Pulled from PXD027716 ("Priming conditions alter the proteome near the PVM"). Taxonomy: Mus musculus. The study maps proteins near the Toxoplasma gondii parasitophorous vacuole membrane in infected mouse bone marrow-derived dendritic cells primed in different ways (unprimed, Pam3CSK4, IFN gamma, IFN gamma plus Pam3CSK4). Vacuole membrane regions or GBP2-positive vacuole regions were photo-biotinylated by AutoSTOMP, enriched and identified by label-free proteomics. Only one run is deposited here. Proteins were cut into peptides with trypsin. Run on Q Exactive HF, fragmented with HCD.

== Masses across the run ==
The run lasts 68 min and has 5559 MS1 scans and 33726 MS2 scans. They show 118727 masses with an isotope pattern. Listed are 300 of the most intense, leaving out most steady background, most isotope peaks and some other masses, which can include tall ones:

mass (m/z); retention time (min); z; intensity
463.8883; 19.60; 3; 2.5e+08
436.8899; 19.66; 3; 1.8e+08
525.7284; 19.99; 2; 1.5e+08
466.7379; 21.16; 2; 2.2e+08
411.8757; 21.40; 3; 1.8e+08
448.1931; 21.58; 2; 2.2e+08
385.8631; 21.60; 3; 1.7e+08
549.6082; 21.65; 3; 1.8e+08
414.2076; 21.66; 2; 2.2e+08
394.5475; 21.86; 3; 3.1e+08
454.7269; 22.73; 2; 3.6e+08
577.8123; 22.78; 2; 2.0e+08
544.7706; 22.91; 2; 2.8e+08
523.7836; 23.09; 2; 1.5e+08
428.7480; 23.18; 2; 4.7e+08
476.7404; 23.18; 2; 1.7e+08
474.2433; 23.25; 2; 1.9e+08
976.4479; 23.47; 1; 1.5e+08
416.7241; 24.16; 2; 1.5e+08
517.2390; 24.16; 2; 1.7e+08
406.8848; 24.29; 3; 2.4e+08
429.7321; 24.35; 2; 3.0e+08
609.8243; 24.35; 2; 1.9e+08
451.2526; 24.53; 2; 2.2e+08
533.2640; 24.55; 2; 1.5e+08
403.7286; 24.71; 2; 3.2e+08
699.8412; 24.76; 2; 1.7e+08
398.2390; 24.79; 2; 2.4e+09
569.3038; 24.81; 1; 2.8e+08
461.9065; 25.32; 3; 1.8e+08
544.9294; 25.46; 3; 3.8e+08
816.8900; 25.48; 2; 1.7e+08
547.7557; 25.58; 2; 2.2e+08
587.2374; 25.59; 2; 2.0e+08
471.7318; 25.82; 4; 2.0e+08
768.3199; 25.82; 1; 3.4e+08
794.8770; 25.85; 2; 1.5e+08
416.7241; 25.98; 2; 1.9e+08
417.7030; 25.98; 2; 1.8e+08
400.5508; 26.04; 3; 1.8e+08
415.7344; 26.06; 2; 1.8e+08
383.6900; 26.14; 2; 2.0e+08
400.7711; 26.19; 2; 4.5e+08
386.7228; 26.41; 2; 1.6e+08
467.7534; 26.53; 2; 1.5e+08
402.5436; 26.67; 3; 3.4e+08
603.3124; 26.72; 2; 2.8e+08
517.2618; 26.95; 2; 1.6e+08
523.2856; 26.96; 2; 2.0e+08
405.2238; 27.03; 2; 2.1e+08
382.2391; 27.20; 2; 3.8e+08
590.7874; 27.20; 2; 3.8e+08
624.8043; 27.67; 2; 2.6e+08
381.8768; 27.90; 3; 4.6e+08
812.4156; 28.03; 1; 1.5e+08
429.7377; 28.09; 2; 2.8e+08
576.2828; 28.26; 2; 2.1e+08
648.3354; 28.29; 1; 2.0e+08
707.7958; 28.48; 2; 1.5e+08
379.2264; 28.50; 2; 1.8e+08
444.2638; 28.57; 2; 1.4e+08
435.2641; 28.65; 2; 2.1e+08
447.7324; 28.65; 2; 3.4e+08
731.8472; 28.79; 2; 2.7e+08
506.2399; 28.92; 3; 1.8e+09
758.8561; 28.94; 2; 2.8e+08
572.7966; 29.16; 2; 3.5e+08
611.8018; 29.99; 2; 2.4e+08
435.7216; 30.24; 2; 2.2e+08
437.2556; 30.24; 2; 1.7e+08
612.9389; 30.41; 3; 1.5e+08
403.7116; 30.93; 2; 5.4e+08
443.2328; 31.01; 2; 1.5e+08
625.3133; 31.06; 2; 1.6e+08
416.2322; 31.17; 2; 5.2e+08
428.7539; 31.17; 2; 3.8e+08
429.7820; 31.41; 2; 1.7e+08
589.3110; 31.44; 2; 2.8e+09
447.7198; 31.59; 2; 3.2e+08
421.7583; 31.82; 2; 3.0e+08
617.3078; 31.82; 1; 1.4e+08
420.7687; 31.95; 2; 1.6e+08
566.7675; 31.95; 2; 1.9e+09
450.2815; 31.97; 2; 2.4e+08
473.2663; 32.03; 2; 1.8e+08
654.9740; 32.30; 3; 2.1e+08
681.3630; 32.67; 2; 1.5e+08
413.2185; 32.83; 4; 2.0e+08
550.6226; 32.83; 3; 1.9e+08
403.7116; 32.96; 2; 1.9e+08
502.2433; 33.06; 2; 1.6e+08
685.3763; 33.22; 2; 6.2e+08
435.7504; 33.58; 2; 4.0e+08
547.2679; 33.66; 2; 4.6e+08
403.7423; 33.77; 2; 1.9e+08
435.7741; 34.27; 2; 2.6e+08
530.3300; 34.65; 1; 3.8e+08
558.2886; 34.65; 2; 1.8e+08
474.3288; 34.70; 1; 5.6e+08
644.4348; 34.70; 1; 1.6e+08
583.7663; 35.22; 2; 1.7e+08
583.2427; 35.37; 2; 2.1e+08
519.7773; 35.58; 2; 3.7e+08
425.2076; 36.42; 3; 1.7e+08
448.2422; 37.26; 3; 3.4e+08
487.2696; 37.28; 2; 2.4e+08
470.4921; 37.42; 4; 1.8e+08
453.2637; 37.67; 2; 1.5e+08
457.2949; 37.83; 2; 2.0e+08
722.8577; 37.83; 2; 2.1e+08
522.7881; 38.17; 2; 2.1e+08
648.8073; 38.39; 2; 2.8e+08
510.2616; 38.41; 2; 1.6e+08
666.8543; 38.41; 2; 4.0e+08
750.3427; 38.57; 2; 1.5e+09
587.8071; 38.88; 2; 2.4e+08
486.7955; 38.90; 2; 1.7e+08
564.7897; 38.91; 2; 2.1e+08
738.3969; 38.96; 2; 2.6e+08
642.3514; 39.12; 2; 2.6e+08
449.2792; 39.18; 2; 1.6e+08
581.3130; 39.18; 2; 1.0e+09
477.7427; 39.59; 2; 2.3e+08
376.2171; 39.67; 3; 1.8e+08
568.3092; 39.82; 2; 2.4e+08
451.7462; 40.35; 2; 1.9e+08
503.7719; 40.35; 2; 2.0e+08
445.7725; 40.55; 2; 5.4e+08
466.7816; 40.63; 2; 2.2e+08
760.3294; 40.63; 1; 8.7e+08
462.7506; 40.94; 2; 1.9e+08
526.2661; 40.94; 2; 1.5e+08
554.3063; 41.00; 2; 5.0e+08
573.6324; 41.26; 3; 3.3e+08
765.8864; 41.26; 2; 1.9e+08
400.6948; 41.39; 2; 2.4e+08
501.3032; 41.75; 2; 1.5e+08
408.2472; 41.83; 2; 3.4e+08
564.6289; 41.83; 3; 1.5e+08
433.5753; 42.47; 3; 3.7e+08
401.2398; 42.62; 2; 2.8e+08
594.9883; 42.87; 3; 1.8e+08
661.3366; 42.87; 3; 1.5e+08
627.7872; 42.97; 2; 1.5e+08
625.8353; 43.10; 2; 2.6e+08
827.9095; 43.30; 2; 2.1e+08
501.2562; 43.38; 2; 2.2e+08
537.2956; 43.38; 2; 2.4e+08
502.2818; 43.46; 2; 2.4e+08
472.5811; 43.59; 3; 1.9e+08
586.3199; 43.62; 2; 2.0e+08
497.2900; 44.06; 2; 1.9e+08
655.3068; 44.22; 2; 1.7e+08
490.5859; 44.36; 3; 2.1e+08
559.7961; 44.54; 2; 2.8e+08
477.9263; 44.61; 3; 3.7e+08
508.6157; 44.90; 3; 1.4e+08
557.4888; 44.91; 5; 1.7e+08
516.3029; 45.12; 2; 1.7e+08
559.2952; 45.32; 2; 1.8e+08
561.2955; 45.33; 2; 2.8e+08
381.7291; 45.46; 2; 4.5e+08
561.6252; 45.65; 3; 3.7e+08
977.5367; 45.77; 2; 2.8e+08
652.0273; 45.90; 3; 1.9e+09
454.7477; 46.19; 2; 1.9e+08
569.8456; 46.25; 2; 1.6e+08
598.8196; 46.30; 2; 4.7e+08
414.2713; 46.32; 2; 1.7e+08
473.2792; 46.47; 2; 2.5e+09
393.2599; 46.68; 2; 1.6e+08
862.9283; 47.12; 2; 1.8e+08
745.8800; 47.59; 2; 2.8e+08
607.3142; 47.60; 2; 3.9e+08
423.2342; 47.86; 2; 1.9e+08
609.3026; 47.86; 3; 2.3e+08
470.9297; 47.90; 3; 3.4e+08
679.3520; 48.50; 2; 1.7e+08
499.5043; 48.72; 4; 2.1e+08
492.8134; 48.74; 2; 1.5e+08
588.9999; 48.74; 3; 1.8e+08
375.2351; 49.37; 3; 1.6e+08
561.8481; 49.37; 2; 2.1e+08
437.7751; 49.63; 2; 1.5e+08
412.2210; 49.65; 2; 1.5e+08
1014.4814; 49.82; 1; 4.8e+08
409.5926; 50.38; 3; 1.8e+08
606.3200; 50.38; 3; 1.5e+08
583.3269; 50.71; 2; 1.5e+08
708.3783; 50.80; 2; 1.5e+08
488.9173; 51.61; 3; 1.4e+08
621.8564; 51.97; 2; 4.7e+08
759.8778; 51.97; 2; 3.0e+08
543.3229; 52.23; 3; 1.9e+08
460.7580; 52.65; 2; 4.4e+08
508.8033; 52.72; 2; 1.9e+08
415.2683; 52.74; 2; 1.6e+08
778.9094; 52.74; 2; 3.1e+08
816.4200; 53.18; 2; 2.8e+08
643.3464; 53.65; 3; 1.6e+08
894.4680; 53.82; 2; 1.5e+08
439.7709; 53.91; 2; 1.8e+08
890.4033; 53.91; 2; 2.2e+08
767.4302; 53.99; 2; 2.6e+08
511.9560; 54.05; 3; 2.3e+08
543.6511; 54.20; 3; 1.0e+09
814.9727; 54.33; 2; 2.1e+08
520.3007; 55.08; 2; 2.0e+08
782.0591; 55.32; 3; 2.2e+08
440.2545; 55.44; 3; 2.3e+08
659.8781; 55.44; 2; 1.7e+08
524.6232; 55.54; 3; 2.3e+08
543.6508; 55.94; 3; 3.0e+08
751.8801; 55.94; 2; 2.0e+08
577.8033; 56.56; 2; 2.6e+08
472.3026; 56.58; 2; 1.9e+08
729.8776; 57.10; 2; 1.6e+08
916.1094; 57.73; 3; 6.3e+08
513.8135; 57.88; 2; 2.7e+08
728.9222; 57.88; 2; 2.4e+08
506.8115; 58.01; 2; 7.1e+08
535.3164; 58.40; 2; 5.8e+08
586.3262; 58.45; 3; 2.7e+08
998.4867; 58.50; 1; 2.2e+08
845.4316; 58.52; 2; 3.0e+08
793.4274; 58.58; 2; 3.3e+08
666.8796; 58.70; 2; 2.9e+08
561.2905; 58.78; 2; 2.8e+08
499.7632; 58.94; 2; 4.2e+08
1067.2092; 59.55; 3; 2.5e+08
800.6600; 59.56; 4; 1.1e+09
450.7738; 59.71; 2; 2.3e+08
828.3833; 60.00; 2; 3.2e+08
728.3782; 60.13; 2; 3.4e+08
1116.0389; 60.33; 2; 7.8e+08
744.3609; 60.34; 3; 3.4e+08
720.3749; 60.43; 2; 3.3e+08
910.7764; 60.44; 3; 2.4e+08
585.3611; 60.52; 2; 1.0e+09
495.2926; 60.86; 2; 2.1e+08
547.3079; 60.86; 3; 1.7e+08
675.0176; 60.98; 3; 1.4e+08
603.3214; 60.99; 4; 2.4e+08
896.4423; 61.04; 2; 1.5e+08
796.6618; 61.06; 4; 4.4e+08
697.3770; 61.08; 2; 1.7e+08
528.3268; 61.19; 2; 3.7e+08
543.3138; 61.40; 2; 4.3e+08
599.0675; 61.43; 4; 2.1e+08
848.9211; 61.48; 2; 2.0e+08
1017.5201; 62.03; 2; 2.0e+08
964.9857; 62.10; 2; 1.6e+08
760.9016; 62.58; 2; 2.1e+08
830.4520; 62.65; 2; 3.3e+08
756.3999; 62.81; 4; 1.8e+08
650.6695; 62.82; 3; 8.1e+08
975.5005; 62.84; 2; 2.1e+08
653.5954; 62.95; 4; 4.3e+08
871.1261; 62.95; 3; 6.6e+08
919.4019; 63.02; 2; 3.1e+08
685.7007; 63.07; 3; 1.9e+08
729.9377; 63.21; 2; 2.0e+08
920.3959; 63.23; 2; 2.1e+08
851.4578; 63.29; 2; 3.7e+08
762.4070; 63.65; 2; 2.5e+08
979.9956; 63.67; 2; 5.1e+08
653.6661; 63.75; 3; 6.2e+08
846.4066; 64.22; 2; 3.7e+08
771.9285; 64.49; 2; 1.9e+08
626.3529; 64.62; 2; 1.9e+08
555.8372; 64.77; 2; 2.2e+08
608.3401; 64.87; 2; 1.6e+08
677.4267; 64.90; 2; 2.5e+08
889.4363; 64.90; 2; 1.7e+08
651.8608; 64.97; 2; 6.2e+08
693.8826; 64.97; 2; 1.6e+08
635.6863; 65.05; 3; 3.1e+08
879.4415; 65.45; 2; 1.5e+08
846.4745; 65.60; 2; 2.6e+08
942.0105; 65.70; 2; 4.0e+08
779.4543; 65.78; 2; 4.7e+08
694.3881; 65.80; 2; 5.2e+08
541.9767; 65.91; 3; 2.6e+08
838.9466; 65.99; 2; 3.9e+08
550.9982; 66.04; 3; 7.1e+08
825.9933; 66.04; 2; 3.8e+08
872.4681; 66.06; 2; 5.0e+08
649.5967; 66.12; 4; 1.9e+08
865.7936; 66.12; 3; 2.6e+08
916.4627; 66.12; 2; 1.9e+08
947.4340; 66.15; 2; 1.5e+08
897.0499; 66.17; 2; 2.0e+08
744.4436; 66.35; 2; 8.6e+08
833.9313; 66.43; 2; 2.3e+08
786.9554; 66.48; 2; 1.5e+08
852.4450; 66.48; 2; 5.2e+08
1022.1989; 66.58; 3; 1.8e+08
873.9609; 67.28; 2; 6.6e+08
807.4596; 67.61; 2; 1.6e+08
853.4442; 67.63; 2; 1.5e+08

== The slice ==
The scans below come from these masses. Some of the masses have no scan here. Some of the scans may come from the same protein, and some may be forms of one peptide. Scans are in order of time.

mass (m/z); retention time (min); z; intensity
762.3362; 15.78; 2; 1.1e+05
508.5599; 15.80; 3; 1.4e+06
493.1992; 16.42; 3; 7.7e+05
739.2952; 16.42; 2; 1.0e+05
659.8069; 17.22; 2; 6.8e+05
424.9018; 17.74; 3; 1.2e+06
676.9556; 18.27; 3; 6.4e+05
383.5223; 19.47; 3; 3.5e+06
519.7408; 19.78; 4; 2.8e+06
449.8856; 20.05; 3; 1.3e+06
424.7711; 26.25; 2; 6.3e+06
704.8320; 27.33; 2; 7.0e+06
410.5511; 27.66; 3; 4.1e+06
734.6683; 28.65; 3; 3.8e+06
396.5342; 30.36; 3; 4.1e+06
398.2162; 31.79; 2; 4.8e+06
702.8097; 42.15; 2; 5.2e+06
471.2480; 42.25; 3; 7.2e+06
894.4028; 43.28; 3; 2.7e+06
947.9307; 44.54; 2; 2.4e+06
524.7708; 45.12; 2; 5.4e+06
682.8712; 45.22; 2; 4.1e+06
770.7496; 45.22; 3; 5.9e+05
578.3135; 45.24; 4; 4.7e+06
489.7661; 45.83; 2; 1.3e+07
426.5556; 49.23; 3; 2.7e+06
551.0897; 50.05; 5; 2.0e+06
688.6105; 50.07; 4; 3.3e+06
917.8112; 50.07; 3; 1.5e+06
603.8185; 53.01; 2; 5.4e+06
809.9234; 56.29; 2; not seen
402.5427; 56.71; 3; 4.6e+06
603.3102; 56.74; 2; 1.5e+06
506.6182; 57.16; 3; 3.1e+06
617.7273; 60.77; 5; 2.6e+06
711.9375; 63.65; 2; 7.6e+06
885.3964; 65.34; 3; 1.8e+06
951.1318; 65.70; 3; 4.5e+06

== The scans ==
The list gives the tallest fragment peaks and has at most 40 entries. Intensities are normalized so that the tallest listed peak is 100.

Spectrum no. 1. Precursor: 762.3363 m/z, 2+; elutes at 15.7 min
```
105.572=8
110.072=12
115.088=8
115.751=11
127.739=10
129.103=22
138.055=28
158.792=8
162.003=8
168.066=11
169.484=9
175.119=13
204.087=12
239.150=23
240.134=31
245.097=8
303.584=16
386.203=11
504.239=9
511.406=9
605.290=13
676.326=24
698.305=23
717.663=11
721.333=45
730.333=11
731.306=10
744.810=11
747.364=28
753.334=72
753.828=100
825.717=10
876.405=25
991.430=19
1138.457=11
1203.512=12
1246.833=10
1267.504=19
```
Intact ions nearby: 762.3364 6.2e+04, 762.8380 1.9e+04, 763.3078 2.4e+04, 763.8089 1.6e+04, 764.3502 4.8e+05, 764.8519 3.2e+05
Sequence: QKEM[Oxidation]DEAATAEER (near certain)
From: Eukaryotic translation initiation factor 4 gamma 1 (Eif4g1, Q6NZJ6)
Peak annotations:
- y1, 175.119
- b2-18, 239.150
- b2-17, 240.134
- b3, 386.203
- y4, 504.239
- y5, 605.290
- y6, 676.326
- y12^2, 698.305
- y7-17, 730.333
- y7, 747.364
- p-18^2, 753.334
- p-17^2, 753.828
- y8, 876.405
- y9, 991.430
- y10, 1138.457
- y11-64, 1203.512
- y11, 1267.504

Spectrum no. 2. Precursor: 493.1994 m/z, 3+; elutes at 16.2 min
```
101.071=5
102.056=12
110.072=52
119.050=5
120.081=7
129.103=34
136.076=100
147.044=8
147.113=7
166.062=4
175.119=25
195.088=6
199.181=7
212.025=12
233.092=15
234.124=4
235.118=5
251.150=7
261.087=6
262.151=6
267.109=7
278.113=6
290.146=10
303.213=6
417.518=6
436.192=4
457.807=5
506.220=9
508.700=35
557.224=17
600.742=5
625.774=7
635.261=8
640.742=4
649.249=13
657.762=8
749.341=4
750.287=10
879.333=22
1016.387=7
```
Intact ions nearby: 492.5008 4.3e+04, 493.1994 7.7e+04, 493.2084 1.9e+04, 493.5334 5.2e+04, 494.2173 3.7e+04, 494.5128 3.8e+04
Sequence: YNSPHEDESEDR (near certain)
From: T-lymphocyte activation antigen CD80 (Cd80, Q00609)
Peak annotations:
- immonium E, 102.056
- immonium H, 110.072
- immonium Y, 136.076
- y1, 175.119
- int(PH), 235.118
- b2-17, 261.087
- int(HE), 267.109
- b2, 278.113
- y2, 290.146
- int(NSPH), 436.192
- y4, 506.220
- y8^2, 508.700
- y9^2, 557.224
- y10^2, 600.742
- y5, 635.261
- y11-17^2, 649.249
- y11^2, 657.762
- y6, 750.287
- y7, 879.333
- y8, 1016.387

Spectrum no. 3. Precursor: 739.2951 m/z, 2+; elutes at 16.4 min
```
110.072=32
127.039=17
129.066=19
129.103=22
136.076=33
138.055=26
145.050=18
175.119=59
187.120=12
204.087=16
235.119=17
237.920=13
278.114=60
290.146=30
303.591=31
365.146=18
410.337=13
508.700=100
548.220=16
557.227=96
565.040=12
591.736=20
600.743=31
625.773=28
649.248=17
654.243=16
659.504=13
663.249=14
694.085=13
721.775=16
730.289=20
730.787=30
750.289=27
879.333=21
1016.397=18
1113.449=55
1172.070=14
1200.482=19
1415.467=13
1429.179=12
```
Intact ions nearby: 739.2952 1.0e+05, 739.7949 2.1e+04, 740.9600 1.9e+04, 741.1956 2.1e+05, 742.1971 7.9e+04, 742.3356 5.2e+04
The same neutral mass as scan 2, in a different charge state and at about the same time. Shared peaks include that scan's y1, y2, y6, y7, y8, y8^2, y9^2 and y10^2.
Sequence: YNSPHEDESEDR (near certain)
From: T-lymphocyte activation antigen CD80 (Cd80, Q00609)
Peak annotations:
- immonium H, 110.072
- immonium Y, 136.076
- y1, 175.119
- int(PH), 235.119
- b2, 278.114
- y2, 290.146
- b3, 365.146
- y8^2, 508.700
- y9-18^2, 548.220
- y9^2, 557.227
- y10-18^2, 591.736
- y10^2, 600.743
- y11-17^2, 649.248
- p-18^2, 730.289
- p-17^2, 730.787
- y6, 750.289
- y7, 879.333
- y8, 1016.397
- y9, 1113.449
- y10, 1200.482

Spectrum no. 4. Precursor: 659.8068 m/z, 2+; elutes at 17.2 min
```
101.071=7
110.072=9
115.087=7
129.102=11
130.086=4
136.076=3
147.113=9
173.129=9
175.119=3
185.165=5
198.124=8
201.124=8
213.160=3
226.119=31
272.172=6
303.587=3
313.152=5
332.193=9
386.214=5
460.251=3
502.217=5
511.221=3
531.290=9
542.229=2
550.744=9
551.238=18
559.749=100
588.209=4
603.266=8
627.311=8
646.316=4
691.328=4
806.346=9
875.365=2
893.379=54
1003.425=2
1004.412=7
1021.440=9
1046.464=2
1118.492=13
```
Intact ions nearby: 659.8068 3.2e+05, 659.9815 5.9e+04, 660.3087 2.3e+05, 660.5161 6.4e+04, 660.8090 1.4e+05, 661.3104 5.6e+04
Sequence: ISPQSC[Carbamidomethyl]DAQGQK (near certain)
From: Calpain-7 (Capn7, Q9R1S8)
Peak annotations:
- immonium Q, 101.071
- y1-18, 129.102
- y1-17, 130.086
- y1, 147.113
- a2, 173.129
- int(PQ-28), 198.124
- b2, 201.124
- int(PQ), 226.119
- int(SPQ), 313.152
- y3, 332.193
- y4, 460.251
- y9-18^2, 502.217
- y9^2, 511.221
- y5, 531.290
- y10-18^2, 550.744
- y10-17^2, 551.238
- y10^2, 559.749
- int(PQSC[Carbamidomethyl]D), 588.209
- y11^2, 603.266
- y6, 646.316
- y7, 806.346
- y8-18, 875.365
- y8, 893.379
- y9-18, 1003.425
- y9-17, 1004.412
- y9, 1021.440
- y10, 1118.492

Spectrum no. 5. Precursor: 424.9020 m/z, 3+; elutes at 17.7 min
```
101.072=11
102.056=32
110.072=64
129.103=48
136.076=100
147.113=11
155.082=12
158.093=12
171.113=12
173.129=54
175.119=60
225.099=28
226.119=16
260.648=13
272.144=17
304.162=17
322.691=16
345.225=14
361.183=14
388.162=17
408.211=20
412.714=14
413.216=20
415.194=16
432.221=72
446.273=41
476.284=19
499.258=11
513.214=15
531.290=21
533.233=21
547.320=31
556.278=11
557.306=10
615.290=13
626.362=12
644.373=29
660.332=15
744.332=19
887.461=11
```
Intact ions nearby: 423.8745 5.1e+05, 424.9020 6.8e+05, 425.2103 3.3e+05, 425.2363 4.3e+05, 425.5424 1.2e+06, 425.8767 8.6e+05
Sequence: TNKPSTPTTAVR (very likely)
From: Spastin (Spast, Q9QYY8)
Peak annotations:
- y1-17, 158.093
- y1, 175.119
- y6^2, 322.691
- y3, 345.225
- y4, 446.273
- y5, 547.320
- y6-18, 626.362
- y6, 644.373
Probable co-eluting peptide: YSHVQEVQER, 3+, precursor 425.54. Ions: y2 304.162, b3 388.162, y3 432.221, y4 531.290, b5 615.290, y5 660.332, b6 744.332, y7 887.461

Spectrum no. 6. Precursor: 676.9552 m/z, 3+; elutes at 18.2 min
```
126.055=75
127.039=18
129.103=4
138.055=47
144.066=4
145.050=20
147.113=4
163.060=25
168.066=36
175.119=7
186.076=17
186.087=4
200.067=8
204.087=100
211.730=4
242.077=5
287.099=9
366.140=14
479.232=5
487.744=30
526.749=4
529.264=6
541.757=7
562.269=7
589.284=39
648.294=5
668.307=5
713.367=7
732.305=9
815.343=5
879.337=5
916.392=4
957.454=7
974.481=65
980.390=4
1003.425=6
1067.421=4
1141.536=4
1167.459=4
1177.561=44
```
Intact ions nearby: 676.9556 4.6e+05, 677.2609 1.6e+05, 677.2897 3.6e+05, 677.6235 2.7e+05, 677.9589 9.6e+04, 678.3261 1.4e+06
Sequence: N[Glycan:HexNAc2Hex4]FSSHINR (very likely)
From: 5'-3' exonuclease PLD4 (Pld4, Q8BG07)
Peak annotations:
- HexNAc fragment oxonium, 138.055
- HexNAc fragment oxonium, 144.066
- HexNAc-2H2O oxonium, 168.066
- y1, 175.119
- HexNAc-H2O oxonium, 186.076
- HexNAc oxonium, 204.087
- HexHexNAc oxonium, 366.140
- Y0^2, 487.744
- Y1^2, 589.284
- b6-18, 668.307
- y6, 713.367
- Y0, 974.481
- Y1, 1177.561

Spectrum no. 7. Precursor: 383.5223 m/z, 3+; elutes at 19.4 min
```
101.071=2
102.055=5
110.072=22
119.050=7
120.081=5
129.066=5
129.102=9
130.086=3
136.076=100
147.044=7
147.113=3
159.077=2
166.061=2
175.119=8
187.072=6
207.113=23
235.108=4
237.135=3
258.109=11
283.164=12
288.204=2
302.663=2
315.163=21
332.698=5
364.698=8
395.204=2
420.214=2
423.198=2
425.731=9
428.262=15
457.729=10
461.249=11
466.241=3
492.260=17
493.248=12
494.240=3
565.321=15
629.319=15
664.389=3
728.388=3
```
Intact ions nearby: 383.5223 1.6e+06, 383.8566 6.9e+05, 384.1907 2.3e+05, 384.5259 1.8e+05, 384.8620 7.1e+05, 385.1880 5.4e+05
Sequence: YAGEVHGM[Oxidation]IR (near certain)
From: Phosphatidylinositol 4-kinase alpha (Pi4ka, E9Q3L2)
Peak annotations:
- int(AG-28), 101.071
- immonium E, 102.055
- immonium H, 110.072
- int(AG), 129.066
- immonium Y, 136.076
- int(GE-28), 159.077
- y1, 175.119
- int(GE), 187.072
- a2, 207.113
- b2, 235.108
- int(VH), 237.135
- int(AGE), 258.109
- y5-64^2, 283.164
- y2, 288.204
- y5^2, 315.163
- y6-64^2, 332.698
- y6^2, 364.698
- y7-18^2, 420.214
- int(GEVH), 423.198
- y8-64^2, 425.731
- y4-64, 428.262
- y8^2, 457.729
- y9-64^2, 461.249
- y4, 492.260
- y9^2, 493.248
- y5-64, 565.321
- y5, 629.319
- y6-64, 664.389
- y6, 728.388

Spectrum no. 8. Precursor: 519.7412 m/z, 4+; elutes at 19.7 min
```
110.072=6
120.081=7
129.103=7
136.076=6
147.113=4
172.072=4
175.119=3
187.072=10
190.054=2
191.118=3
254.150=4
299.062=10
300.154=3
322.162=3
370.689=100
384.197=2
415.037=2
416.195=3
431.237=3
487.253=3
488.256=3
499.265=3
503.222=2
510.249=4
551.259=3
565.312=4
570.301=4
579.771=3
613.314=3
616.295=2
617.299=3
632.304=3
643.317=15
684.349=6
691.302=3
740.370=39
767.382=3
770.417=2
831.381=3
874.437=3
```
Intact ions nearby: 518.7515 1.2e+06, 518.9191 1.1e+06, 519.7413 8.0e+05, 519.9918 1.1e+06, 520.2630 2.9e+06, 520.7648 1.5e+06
Sequence: AFTHGVAM[Oxidation]SGGGGVNM[Oxidation]ASHQK (very likely)
From: Gamma-adducin (Add3, Q9QYB5)
Peak annotations:
- immonium H, 110.072
- immonium F, 120.081
- y1-18, 129.103
- y1, 147.113
- a2, 191.118
- b8^2, 416.195
- y4, 499.265
- y11^2, 551.259
- y5, 570.301
- y12^2, 579.771
- b6, 613.314
- b7, 684.349
- y7-64, 767.382
- b8, 831.381

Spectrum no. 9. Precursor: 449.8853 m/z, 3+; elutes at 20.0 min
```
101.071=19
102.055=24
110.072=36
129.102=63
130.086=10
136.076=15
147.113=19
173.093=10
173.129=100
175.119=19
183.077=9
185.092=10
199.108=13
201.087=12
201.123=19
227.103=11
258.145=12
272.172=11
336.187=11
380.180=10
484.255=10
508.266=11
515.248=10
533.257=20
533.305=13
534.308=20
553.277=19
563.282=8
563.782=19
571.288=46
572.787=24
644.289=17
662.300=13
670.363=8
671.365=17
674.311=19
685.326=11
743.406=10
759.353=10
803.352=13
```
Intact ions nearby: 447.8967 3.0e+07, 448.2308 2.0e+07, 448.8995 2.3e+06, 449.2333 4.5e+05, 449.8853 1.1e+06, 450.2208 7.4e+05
Sequence: EFKPSPEEEQK (very likely)
From: Tripartite motif-containing 12C (Trim12c, D3Z3L3)
Peak annotations:
- immonium Q, 101.071
- a1, 102.055
- y1-18, 129.102
- y1-17, 130.086
- y1, 147.113
- y2-17, 258.145
- y6^2, 380.180
- b4-18, 484.255
- y4-18, 515.248
- y4, 533.257
- b5-18, 571.288
- y5-18, 644.289
- y5, 662.300
- y6, 759.353

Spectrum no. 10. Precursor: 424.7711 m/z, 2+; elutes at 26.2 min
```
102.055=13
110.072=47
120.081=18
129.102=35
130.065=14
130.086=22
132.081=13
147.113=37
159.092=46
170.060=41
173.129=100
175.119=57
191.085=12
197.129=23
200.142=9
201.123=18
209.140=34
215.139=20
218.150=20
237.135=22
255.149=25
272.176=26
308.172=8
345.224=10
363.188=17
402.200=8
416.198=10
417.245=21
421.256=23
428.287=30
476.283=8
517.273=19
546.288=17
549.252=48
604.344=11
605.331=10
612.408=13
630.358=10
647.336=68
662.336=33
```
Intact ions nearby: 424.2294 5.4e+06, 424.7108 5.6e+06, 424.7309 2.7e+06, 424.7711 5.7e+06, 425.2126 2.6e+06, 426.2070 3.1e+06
Sequence: HVAIPLAK (near certain)
From: C-C chemokine receptor type 1 (Ccr1, P51675)
Peak annotations:
- immonium H, 110.072
- y1-18, 129.102
- y1-17, 130.086
- y1, 147.113
- y2-17, 201.123
- a2, 209.140
- y2, 218.150
- b2, 237.135
- b3, 308.172
- b4, 421.256
- y4, 428.287
- y6, 612.408

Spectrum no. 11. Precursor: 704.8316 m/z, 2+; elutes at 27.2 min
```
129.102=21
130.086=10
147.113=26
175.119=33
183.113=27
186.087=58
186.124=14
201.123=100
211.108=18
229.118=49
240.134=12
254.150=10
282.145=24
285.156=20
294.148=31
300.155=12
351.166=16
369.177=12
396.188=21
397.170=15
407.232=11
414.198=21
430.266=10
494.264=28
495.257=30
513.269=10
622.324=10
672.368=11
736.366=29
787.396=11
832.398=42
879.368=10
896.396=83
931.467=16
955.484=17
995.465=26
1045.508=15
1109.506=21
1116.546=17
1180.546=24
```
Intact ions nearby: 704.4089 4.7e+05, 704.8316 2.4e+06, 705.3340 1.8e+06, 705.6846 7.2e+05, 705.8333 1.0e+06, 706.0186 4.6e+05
Sequence: EVANVC[Carbamidomethyl]NQSLM[Oxidation]K (near certain)
From: Protein VAC14 homolog (Vac14, Q80WQ2)
Peak annotations:
- y1-18, 129.102
- y1-17, 130.086
- y1, 147.113
- int(AN), 186.087
- a2, 201.123
- b2-18, 211.108
- b2, 229.118
- b3-18, 282.145
- int(VAN), 285.156
- y2, 294.148
- b3, 300.155
- b4-18, 396.188
- b4-17, 397.170
- y3, 407.232
- b4, 414.198
- y4-64, 430.266
- y4, 494.264
- b5-18, 495.257
- b5, 513.269
- y5, 622.324
- y6-64, 672.368
- y6, 736.366
- y7-64, 832.398
- y7-17, 879.368
- y7, 896.396
- y8-64, 931.467
- y8, 995.465
- y9-64, 1045.508
- y9, 1109.506
- y10-64, 1116.546
- y10, 1180.546

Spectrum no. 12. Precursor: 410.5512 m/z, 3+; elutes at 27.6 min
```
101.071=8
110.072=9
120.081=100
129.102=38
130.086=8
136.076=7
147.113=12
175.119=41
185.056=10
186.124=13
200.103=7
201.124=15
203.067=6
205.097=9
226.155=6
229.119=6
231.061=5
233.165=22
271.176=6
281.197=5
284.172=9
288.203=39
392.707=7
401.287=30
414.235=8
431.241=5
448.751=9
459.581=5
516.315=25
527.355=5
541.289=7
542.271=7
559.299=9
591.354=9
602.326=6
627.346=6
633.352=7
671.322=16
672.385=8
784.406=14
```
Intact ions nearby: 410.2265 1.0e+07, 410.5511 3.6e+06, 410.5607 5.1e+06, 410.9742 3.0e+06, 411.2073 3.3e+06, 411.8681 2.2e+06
Sequence: FGAAVLGNHTSR (very likely)
From: FK506-binding protein 15 (Fkbp15, Q6P9Q6)
Peak annotations:
- immonium H, 110.072
- immonium F, 120.081
- y1, 175.119
- int(GAA), 200.103
- b2, 205.097
- y7^2, 392.707
- y6, 671.322
- y7, 784.406

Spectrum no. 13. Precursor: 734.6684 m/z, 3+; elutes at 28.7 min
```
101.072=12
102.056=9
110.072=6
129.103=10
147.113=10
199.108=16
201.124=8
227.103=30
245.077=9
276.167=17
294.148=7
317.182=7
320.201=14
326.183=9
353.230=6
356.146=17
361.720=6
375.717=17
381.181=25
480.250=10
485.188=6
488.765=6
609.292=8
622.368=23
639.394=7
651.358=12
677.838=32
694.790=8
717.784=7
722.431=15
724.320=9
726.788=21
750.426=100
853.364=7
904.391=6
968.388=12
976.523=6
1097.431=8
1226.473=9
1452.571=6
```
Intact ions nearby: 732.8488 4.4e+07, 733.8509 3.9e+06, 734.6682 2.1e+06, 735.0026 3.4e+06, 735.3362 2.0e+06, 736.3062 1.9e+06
Sequence: VPRPTAQPEEEDEDEVSM[Oxidation]K (near certain)
From: FK506-binding protein 15 (Fkbp15, Q6P9Q6)
Peak annotations:
- immonium Q, 101.072
- immonium E, 102.056
- y1-18, 129.103
- y1, 147.113
- int(PT), 199.108
- int(PE), 227.103
- int(ED), 245.077
- b5^2, 276.167
- y2, 294.148
- y3-64, 317.182
- b3, 353.230
- int(PEE), 356.146
- b7^2, 375.717
- y3, 381.181
- y4, 480.250
- int(PEEE), 485.188
- b9^2, 488.765
- y5, 609.292
- b6, 622.368
- int(PRPTAQ), 651.358
- y12-64^2, 694.790
- y12-18^2, 717.784
- a7, 722.431
- y6, 724.320
- y12^2, 726.788
- b7, 750.426
- y7, 853.364
- y8-64, 904.391
- y8, 968.388
- b9, 976.523
- y9, 1097.431
- y10, 1226.473
- y12, 1452.571

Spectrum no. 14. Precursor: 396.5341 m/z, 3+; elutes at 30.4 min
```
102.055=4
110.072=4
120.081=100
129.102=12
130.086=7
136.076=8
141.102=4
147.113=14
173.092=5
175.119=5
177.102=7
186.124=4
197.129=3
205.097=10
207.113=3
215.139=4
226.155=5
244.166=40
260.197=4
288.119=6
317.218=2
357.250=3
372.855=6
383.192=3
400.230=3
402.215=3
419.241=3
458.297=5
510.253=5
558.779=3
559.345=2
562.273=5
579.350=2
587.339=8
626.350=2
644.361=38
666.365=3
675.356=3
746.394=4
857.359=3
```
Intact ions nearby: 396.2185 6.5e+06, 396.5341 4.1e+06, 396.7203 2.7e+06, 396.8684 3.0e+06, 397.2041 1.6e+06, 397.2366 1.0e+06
Sequence: APTDHC[Carbamidomethyl]FVLK (near certain)
From: Amyloid beta A4 precursor protein-binding family B member 1-interacting protein (Apbb1ip, Q8R5A3)
Peak annotations:
- immonium H, 110.072
- immonium F, 120.081
- y1-18, 129.102
- y1-17, 130.086
- a2, 141.102
- y1, 147.113
- y2, 260.197
- y9^3, 372.855
- y6^2, 402.215
- y8^2, 510.253
- y9^2, 558.779
- y5, 666.365
Probable co-eluting peptide: FGETLPK, 2+, precursor 396.22. Ions: b2 205.097, y2 244.166, y3 357.250, y4 458.297, y5 587.339, y6 644.361

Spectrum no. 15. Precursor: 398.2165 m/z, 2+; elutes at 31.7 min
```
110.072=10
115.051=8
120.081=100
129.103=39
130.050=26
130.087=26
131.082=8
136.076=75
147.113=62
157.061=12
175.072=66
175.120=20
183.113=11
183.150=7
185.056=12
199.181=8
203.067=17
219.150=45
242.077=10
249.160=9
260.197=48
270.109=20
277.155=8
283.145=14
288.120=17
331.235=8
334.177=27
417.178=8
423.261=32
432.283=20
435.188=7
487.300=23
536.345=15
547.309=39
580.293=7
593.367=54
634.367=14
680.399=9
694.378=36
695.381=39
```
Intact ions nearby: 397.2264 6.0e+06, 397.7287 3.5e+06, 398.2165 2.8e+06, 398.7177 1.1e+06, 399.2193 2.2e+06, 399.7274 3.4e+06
Sequence: DSGLYLK (near certain)
From: Protein VAC14 homolog (Vac14, Q80WQ2)
Peak annotations:
- y1-18, 129.103
- y1-17, 130.087
- immonium Y, 136.076
- y1, 147.113
- a2, 175.072
- b2-18, 185.056
- b2, 203.067
- b3-18, 242.077
- int(LY-28), 249.160
- y2, 260.197
- int(LY), 277.155
- int(GLY), 334.177
- y3, 423.261
- y4, 536.345
- y5, 593.367
- y6, 680.399

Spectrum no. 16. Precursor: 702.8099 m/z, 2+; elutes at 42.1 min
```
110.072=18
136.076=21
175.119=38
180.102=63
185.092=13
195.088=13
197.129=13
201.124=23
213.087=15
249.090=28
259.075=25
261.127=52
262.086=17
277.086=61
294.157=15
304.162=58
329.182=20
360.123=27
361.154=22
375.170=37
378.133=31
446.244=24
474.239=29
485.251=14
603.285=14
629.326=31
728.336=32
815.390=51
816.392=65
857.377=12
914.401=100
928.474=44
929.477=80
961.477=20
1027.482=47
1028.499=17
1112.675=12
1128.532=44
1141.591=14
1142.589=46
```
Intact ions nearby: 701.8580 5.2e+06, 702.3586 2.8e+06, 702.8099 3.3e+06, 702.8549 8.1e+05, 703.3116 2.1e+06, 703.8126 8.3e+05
Sequence: M[Oxidation]ETLGENEYFR (near certain)
From: E3 ubiquitin-protein ligase CBL (Cbl, P22682)
Peak annotations:
- immonium Y, 136.076
- y1, 175.119
- b2-64, 213.087
- a2, 249.090
- b2-18, 259.075
- b2, 277.086
- b3-18, 360.123
- b3, 378.133
- y3, 485.251
- y5, 728.336
- y6, 857.377
- y7, 914.401
- y8, 1027.482
- y9, 1128.532
Probable co-eluting peptide: IM[Oxidation]NVIGEPIDER, 2+, precursor 701.36. Ions: b2 261.127, y2 304.162, b3 375.170, b4 474.239, y5 629.326, y7 815.390, y8 928.474, y10 1141.591

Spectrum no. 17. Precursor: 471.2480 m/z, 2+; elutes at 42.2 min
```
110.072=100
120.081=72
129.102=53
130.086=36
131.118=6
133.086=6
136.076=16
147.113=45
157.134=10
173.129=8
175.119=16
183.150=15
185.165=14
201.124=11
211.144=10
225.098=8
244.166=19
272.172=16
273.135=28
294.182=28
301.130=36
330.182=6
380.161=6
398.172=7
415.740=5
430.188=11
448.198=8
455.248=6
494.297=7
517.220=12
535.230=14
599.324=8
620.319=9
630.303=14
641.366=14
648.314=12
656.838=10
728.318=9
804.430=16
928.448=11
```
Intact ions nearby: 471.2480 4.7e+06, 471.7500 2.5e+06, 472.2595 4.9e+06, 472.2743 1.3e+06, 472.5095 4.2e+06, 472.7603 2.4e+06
Sequence: HYFSLFK (near certain)
From: Interferon-activable protein 204 (Ifi204, P0DOV2) (or a close relative)
Peak annotations:
- immonium H, 110.072
- immonium F, 120.081
- y1-18, 129.102
- y1-17, 130.086
- immonium Y, 136.076
- y1, 147.113
- int(SL-28), 173.129
- int(SL), 201.124
- a2, 273.135
- y2, 294.182
- b2, 301.130
- int(YFS-18), 380.161
- int(YFS), 398.172
- b3-18, 430.188
- b3, 448.198
- y4, 494.297
- b4-18, 517.220
- b4, 535.230
- a5, 620.319
- b5-18, 630.303
- y5, 641.366
- b5, 648.314
- y6, 804.430

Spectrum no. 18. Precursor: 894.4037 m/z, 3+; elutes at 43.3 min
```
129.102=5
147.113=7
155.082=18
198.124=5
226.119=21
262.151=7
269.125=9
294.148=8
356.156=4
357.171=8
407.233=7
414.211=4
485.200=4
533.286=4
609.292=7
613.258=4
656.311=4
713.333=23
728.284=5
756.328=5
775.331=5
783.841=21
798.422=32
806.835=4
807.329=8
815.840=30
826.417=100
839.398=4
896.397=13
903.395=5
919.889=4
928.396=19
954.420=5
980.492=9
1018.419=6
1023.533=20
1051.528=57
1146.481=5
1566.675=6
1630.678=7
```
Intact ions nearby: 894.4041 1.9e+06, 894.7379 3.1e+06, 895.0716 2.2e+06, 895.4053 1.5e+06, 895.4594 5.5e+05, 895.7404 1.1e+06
Sequence: RQENQGLPGAPGNSEQDFM[Oxidation]SDLM[Oxidation]K (near certain)
From: Amyloid beta A4 precursor protein-binding family B member 1-interacting protein (Apbb1ip, Q8R5A3)
Peak annotations:
- y1-18, 129.102
- y1, 147.113
- int(PG), 155.082
- int(PGA), 226.119
- int(PGN), 269.125
- y2, 294.148
- int(PGNS), 356.156
- b6^2, 357.171
- y3, 407.233
- b3, 414.211
- int(PGNSE), 485.200
- y5, 609.292
- int(PGNSEQ), 613.258
- b5, 656.311
- b6, 713.333
- y6, 756.328
- y14-64^2, 783.841
- a7, 798.422
- y14-18^2, 806.835
- y14-17^2, 807.329
- y14^2, 815.840
- b7, 826.417
- y7-64, 839.398
- y17-64^2, 896.397
- y7, 903.395
- y17-17^2, 919.889
- y17^2, 928.396
- y8-64, 954.420
- b9, 980.492
- y8, 1018.419
- a10, 1023.533
- b10, 1051.528
- y9, 1146.481
- y14-64, 1566.675
- y14, 1630.678

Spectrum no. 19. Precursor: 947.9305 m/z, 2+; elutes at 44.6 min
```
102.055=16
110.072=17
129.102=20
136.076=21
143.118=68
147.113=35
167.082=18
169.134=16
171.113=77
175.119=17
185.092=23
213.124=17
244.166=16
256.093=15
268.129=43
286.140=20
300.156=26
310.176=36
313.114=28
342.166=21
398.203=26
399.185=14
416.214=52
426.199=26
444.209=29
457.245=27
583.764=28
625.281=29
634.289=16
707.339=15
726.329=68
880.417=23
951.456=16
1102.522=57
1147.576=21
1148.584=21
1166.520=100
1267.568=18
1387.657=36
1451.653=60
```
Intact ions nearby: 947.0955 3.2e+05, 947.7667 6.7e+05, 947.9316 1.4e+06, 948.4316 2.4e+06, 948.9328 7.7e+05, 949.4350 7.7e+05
Sequence: GLEGSPSTPTM[Oxidation]NSYFYK (near certain)
From: Protein VAC14 homolog (Vac14, Q80WQ2)
Peak annotations:
- immonium E, 102.055
- y1-18, 129.102
- immonium Y, 136.076
- a2, 143.118
- y1, 147.113
- int(SP-18), 167.082
- b2, 171.113
- int(SP), 185.092
- int(PST-18), 268.129
- int(PST), 286.140
- b3, 300.156
- y2, 310.176
- a5, 416.214
- b5-18, 426.199
- b5, 444.209
- y3, 457.245
- y9^2, 583.764
- y10-18^2, 625.281
- y10^2, 634.289
- y5, 707.339
- y12^2, 726.329
- y9-64, 1102.522
- y9, 1166.520
- y10, 1267.568
- y12-64, 1387.657
- y12, 1451.653

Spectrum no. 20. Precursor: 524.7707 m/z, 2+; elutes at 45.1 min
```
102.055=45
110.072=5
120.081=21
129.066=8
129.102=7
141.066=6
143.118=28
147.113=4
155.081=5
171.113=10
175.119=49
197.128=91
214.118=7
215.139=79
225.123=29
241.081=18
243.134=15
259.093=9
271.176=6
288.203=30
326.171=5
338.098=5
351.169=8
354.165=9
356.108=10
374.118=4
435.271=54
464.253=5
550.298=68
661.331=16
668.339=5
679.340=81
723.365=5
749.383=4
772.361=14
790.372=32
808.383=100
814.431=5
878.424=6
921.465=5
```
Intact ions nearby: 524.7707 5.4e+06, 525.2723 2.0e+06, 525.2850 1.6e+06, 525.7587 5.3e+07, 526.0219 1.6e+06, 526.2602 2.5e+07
Sequence: GLEDGLLGM[Oxidation]K (very likely)
From: FK506-binding protein 15 (Fkbp15, Q6P9Q6)
Peak annotations:
- immonium E, 102.055
- y1-18, 129.102
- a2, 143.118
- y1, 147.113
- b2, 171.113
- y3, 351.169
- y4, 464.253
- y7, 749.383
- y8-64, 814.431
- y8, 878.424
Probable co-eluting peptide: ELEEDFIR, 2+, precursor 525.76. Ions: y1 175.119, b2 243.134, y2 288.203, y3 435.271, y4 550.298, y5 679.340, y6 808.383, y7 921.465

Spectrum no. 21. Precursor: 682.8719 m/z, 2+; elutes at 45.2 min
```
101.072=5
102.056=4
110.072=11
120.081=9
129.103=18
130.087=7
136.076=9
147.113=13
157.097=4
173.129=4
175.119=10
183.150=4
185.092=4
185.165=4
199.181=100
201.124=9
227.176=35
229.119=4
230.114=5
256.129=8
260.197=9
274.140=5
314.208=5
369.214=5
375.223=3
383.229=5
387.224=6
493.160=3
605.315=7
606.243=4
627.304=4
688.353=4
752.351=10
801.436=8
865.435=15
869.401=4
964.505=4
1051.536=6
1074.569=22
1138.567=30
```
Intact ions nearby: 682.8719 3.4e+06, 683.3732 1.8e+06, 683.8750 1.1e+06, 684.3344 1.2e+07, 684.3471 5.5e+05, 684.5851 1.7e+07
Sequence: IISSVIM[Oxidation]TEDIK (near certain)
From: Eukaryotic translation initiation factor 4 gamma 1 (Eif4g1, Q6NZJ6)
Peak annotations:
- immonium E, 102.056
- y1-18, 129.103
- y1-17, 130.087
- y1, 147.113
- int(IS-28), 173.129
- a2, 199.181
- int(IS), 201.124
- b2, 227.176
- int(DI), 229.119
- int(SSV-18), 256.129
- y2, 260.197
- int(SSV), 274.140
- b3, 314.208
- y3, 375.223
- b4-18, 383.229
- int(ISSV), 387.224
- int(M[Oxidation]TED), 493.160
- y5, 605.315
- y6-64, 688.353
- y6, 752.351
- y7-64, 801.436
- y7, 865.435
- y8, 964.505
- y9, 1051.536
- y10-64, 1074.569
- y10, 1138.567

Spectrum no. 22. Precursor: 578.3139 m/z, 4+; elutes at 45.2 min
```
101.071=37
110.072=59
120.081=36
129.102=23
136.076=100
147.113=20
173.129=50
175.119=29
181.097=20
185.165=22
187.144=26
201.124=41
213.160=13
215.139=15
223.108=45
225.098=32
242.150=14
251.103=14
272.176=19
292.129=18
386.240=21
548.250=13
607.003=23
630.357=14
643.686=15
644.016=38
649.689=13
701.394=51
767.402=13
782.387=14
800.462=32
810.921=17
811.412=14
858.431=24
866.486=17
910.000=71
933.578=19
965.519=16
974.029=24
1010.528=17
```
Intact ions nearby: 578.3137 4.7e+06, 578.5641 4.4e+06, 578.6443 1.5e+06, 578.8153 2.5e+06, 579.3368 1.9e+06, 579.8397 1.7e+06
Sequence: LSYQSSNLRPNLHVANIVER (very likely)
From: Tripartite motif-containing 12C (Trim12c, D3Z3L3)
Peak annotations:
- immonium Q, 101.071
- immonium H, 110.072
- immonium Y, 136.076
- a2, 173.129
- y1, 175.119
- int(IV-28), 185.165
- b2, 201.124
- int(IV), 213.160
- int(SY-28), 223.108
- int(SY), 251.103
- int(YQ), 292.129
- y16^3, 607.003
- y5, 630.357
- y17^3, 649.689
- y6, 701.394
- y7, 800.462
- y15^2, 866.486
- y16^2, 910.000
- y17-17^2, 965.519
- y17^2, 974.029

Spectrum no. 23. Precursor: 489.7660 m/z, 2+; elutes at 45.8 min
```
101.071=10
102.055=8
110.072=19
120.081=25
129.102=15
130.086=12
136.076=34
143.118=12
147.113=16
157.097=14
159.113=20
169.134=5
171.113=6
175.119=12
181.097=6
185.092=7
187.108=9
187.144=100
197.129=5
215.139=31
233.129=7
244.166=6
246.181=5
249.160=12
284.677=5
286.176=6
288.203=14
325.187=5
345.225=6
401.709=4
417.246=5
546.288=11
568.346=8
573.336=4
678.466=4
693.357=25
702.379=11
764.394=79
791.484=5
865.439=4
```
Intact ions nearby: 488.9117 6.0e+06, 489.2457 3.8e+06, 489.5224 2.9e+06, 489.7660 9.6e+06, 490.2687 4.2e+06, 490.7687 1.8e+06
Sequence: TLAFEELR (near certain)
From: Eukaryotic translation initiation factor 4 gamma 1 (Eif4g1, Q6NZJ6)
Peak annotations:
- immonium E, 102.055
- immonium F, 120.081
- y1, 175.119
- a2, 187.144
- b2-18, 197.129
- b2, 215.139
- b3, 286.176
- y2, 288.203
- y3, 417.246
- y4, 546.288
- y5, 693.357
- y6, 764.394

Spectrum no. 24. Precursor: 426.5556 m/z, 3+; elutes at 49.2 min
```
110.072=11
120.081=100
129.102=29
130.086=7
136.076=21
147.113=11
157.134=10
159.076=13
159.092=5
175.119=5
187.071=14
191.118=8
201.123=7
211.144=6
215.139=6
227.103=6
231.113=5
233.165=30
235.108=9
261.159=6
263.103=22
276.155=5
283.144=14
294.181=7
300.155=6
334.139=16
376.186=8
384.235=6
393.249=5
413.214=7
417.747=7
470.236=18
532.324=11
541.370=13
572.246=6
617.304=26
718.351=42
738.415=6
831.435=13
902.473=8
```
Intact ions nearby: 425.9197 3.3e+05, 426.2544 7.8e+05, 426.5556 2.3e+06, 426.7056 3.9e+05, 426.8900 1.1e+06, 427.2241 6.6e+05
Sequence: LFDALTFGHEK (near certain)
From: DENN domain-containing protein 3 (Dennd3, A2RT67)
Peak annotations:
- immonium H, 110.072
- immonium F, 120.081
- y1-18, 129.102
- y1-17, 130.086
- y1, 147.113
- int(DA-28), 159.076
- int(DA), 187.071
- int(LT), 215.139
- a2, 233.165
- int(FD-28), 235.108
- b2, 261.159
- int(FD), 263.103
- y2, 276.155
- int(DAL), 300.155
- int(FDA), 334.139
- b3, 376.186
- y3, 413.214
- y4, 470.236
- y5, 617.304
- y6, 718.351
- y7, 831.435
- y8, 902.473

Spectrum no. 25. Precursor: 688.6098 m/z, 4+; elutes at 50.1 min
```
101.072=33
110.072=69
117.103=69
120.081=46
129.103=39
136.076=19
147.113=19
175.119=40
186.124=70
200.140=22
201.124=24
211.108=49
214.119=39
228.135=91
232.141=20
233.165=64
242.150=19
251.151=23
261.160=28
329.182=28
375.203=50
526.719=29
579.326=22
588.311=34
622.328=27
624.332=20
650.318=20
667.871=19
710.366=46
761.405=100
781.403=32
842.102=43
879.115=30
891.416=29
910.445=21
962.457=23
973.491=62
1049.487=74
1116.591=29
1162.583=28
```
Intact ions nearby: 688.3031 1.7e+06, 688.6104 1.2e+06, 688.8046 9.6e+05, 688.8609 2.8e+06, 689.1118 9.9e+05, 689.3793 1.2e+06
Sequence: VQSLQLHPDLHLAHLSASTDLNEGR (very likely)
From: DENN domain-containing protein 3 (Dennd3, A2RT67)
Peak annotations:
- immonium Q, 101.072
- immonium H, 110.072
- y1, 175.119
- a2, 200.140
- b2-17, 211.108
- b2, 228.135
- y2, 232.141
- int(QSL), 329.182
- y5, 588.311
- y12^2, 650.318
- y23^3, 842.102
- y8, 891.416
- y9, 962.457
- y18^2, 973.491
- y10, 1049.487

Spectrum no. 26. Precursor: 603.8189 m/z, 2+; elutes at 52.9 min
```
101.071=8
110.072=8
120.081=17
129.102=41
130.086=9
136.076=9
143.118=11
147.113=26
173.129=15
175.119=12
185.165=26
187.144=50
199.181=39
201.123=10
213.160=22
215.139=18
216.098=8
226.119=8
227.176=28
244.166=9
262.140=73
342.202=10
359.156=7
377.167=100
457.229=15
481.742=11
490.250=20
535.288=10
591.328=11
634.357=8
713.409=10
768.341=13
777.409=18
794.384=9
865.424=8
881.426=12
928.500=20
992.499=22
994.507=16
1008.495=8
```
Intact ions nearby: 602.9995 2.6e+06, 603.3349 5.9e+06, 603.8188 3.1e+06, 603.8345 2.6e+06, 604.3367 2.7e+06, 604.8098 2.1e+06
Sequence: TLSQWVM[Oxidation]GIR (very likely)
From: Amyloid beta A4 precursor protein-binding family B member 1-interacting protein (Apbb1ip, Q8R5A3)
Peak annotations:
- immonium Q, 101.071
- y1, 175.119
- a2, 187.144
- b2, 215.139
- y5, 591.328
- y6-64, 713.409
- y6, 777.409
- y8-64, 928.500
- y8, 992.499

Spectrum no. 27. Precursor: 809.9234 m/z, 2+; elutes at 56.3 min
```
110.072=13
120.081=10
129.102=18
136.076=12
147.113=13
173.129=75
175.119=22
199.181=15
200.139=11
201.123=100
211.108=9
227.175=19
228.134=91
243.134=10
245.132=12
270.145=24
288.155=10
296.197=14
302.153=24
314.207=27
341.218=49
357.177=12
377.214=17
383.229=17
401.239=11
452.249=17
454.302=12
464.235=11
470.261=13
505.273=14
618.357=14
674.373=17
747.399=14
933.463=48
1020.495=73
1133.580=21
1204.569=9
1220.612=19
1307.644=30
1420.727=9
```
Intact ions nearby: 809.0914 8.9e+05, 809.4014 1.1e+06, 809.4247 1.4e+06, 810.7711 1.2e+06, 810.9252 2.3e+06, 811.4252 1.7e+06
Sequence: unidentified

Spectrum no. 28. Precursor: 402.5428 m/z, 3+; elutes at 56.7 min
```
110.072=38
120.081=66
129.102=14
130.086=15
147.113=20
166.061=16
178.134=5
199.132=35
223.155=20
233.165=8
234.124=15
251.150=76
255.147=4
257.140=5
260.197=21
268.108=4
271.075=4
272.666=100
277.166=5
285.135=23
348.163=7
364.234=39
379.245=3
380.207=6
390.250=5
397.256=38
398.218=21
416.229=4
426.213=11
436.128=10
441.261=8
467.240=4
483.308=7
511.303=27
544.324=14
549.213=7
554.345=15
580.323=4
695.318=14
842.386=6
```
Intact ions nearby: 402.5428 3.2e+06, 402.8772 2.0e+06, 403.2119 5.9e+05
Sequence: LHLFC[Trioxidation]FHLK (very likely)
From: Interferon-activable protein 204 (Ifi204, P0DOV2) (or a close relative)
Peak annotations:
- immonium H, 110.072
- immonium F, 120.081
- y1-18, 129.102
- y1-17, 130.086
- y1, 147.113
- y3^2, 199.132
- a2, 223.155
- b2, 251.150
- int(FH-28), 257.140
- y2, 260.197
- y4^2, 272.666
- int(FH), 285.135
- y5^2, 348.163
- b3, 364.234
- y3-18, 379.245
- y3, 397.256
- int(HLF), 398.218
- int(C[Trioxidation]FH), 436.128
- a4, 483.308
- b4, 511.303
- y4, 544.324
- int(HLFC[Trioxidation]), 549.213
- y5, 695.318
- y6, 842.386

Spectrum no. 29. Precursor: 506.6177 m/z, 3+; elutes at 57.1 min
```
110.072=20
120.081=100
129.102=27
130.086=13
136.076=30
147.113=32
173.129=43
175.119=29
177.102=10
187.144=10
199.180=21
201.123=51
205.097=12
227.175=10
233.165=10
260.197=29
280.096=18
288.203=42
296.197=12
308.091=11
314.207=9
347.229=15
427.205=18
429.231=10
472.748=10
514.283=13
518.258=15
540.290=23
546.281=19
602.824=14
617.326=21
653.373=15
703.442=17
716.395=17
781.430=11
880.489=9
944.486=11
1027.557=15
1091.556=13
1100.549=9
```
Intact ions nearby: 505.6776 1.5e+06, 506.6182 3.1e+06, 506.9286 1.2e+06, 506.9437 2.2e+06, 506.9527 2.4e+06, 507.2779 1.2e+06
Sequence: LSLIFSHM[Oxidation]LAELK (very likely)
From: E3 ubiquitin-protein ligase CBL (Cbl, P22682) (or a close relative)
Peak annotations:
- immonium H, 110.072
- immonium F, 120.081
- y1-18, 129.102
- y1-17, 130.086
- y1, 147.113
- a2, 173.129
- int(LI-28), 199.180
- b2, 201.123
- int(LI), 227.175
- y2, 260.197
- b3-18, 296.197
- b3, 314.207
- y7^2, 429.231
- y8^2, 472.748
- y9-64^2, 514.283
- y9^2, 546.281
- y10^2, 602.824
- y8-64, 880.489
- y8, 944.486
- y9-64, 1027.557
- y9, 1091.556

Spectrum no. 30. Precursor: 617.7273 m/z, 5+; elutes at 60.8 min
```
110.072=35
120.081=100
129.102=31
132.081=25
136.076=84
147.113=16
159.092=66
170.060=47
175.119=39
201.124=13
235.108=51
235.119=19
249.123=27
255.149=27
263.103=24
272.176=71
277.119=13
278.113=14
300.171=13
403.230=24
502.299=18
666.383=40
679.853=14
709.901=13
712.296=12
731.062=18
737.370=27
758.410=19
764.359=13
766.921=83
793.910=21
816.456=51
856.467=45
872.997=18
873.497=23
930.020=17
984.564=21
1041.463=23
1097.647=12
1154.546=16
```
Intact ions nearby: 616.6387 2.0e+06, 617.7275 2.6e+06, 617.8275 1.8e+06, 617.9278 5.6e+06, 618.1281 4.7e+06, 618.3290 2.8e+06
Sequence: WILEHPESAYNLVNSPHLKPAWVLDR (near certain)
From: Glycogen debranching enzyme (Agl, F8VPN4)
Peak annotations:
- immonium H, 110.072
- immonium Y, 136.076
- immonium W, 159.092
- y1, 175.119
- int(AY), 235.108
- int(HP), 235.119
- a2, 272.176
- int(YN), 278.113
- b2, 300.171
- y3, 403.230
- y4, 502.299
- y11^2, 666.383
- y12^2, 709.901
- y13^2, 766.921
- y14^2, 816.456
- y7, 856.467
- y15^2, 872.997
- y15^2 isotope, 873.497
- y16^2, 930.020
- y8, 984.564
- y9, 1097.647

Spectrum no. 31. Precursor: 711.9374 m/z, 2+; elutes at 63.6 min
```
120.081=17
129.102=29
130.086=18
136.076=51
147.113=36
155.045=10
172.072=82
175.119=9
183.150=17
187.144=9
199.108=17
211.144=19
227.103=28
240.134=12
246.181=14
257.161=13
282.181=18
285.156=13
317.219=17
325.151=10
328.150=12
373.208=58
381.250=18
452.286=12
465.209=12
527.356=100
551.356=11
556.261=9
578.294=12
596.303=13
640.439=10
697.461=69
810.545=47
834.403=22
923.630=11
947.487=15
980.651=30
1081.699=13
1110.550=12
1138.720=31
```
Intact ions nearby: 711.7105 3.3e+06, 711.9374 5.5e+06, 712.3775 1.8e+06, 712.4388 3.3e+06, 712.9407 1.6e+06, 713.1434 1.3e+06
Sequence: GNIGTGLLGLPLAVK (near certain)
From: Proton-coupled amino acid transporter 1 (Slc36a1, Q8K4D3)
Peak annotations:
- y1-18, 129.102
- y1-17, 130.086
- y1, 147.113
- b2-17, 155.045
- b2, 172.072
- y2, 246.181
- a3, 257.161
- int(PLA), 282.181
- b3, 285.156
- y3, 317.219
- b4-17, 325.151
- int(LGLP), 381.250
- y5, 527.356
- b7-17, 596.303
- y6, 640.439
- y7, 697.461
- y8, 810.545
- y9, 923.630
- y10, 980.651
- y11, 1081.699
- y12, 1138.720
Probable co-eluting peptide: LPETIDLGALYLSMKDPEK, 3+, precursor 711.71. Ions: b2 211.144, y3 373.208, y7 834.403, y8 947.487, y9 1110.550

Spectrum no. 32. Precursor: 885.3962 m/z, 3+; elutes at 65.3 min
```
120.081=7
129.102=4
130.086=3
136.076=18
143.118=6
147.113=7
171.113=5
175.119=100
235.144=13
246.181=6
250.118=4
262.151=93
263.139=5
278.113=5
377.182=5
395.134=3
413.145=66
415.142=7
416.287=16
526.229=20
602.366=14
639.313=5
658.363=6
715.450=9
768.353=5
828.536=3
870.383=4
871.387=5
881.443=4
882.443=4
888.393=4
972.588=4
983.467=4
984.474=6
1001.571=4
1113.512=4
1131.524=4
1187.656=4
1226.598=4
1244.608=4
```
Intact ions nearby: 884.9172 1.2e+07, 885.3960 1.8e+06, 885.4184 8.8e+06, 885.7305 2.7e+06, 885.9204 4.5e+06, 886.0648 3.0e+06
Sequence: not identified

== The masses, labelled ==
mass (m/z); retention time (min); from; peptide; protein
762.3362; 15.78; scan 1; QKEM[Oxidation]DEAATAEER; Eif4g1
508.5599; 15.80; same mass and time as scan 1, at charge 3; QKEM[Oxidation]DEAATAEER; Eif4g1
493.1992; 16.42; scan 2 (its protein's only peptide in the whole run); YNSPHEDESEDR; Cd80 (rests on one peptide)
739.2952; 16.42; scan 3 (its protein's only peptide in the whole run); YNSPHEDESEDR; Cd80 (rests on one peptide)
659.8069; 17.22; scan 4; ISPQSC[Carbamidomethyl]DAQGQK; Capn7
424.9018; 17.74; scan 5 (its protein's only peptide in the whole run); TNKPSTPTTAVR; Spast (rests on one peptide)
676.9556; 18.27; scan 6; N[Glycan:HexNAc2Hex4]FSSHINR; Pld4
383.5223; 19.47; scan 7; YAGEVHGM[Oxidation]IR; Pi4ka
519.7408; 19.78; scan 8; AFTHGVAM[Oxidation]SGGGGVNM[Oxidation]ASHQK; Add3
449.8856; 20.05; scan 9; EFKPSPEEEQK; Trim12c
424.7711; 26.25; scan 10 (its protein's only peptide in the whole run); HVAIPLAK; Ccr1 (rests on one peptide)
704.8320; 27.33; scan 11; EVANVC[Carbamidomethyl]NQSLM[Oxidation]K; Vac14
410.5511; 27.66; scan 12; FGAAVLGNHTSR; Fkbp15
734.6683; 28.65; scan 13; VPRPTAQPEEEDEDEVSM[Oxidation]K; Fkbp15
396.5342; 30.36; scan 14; APTDHC[Carbamidomethyl]FVLK; Apbb1ip
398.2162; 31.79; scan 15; DSGLYLK; Vac14
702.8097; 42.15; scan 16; M[Oxidation]ETLGENEYFR; Cbl
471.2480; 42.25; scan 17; HYFSLFK; Ifi204 (or a close relative)
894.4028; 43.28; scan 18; RQENQGLPGAPGNSEQDFM[Oxidation]SDLM[Oxidation]K; Apbb1ip
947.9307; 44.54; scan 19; GLEGSPSTPTM[Oxidation]NSYFYK; Vac14
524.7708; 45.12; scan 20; GLEDGLLGM[Oxidation]K; Fkbp15
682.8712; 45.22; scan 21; IISSVIM[Oxidation]TEDIK; Eif4g1
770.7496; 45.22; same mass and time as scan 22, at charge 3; LSYQSSNLRPNLHVANIVER; Trim12c
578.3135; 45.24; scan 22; LSYQSSNLRPNLHVANIVER; Trim12c
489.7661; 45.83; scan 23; TLAFEELR; Eif4g1
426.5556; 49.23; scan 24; LFDALTFGHEK; Dennd3
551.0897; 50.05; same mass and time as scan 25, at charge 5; VQSLQLHPDLHLAHLSASTDLNEGR; Dennd3
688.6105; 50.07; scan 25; VQSLQLHPDLHLAHLSASTDLNEGR; Dennd3
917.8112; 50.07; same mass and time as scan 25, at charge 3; VQSLQLHPDLHLAHLSASTDLNEGR; Dennd3
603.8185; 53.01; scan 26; TLSQWVM[Oxidation]GIR; Apbb1ip
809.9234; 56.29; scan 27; unknown; -
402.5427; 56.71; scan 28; LHLFC[Trioxidation]FHLK; Ifi204 (or a close relative)
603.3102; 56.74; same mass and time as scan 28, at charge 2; LHLFC[Trioxidation]FHLK; Ifi204 (or a close relative)
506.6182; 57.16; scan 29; LSLIFSHM[Oxidation]LAELK; Cbl (or a close relative)
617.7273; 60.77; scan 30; WILEHPESAYNLVNSPHLKPAWVLDR; Agl
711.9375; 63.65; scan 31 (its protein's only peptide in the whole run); GNIGTGLLGLPLAVK; Slc36a1 (rests on one peptide)
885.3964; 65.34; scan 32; unknown; -
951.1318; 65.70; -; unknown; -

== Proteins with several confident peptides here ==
- Scans 1, 21 and 23: 3 peptides of Eukaryotic translation initiation factor 4 gamma 1 (Eif4g1, Q6NZJ6). These scans cover residues 719-730, 869-881 and 1437-1444 of its 1600 residues.
- Scans 9 and 22: 2 peptides of Tripartite motif-containing 12C (Trim12c, D3Z3L3). These scans cover residues 60-79 and 82-92 of its 497 residues.
- Scans 11, 15 and 19: 3 peptides of Protein VAC14 homolog (Vac14, Q80WQ2). These scans cover residues 86-92, 319-330 and 513-529 of its 782 residues.
- Scans 12, 13 and 20: 3 peptides of FK506-binding protein 15 (Fkbp15, Q6P9Q6). These scans cover residues 95-106, 239-248 and 1174-1192 of its 1216 residues.
- Scans 14, 18 and 26: 3 peptides of Amyloid beta A4 precursor protein-binding family B member 1-interacting protein (Apbb1ip, Q8R5A3). These scans cover residues 379-388, 409-418 and 637-660 of its 670 residues.
- Scans 16 and 29: 2 peptides of E3 ubiquitin-protein ligase CBL (Cbl, P22682). These scans cover residues 104-114 and 152-164 of its 913 residues. 1 of the peptides could also come from a close relative.
- Scans 17 and 28: 2 peptides of Interferon-activable protein 204 (Ifi204, P0DOV2). These scans cover residues 20-26 and 386-394 of its 619 residues. Each could also come from a close relative.
- Scans 24 and 25: 2 peptides of DENN domain-containing protein 3 (Dennd3, A2RT67). These scans cover residues 402-426 and 754-764 of its 1274 residues.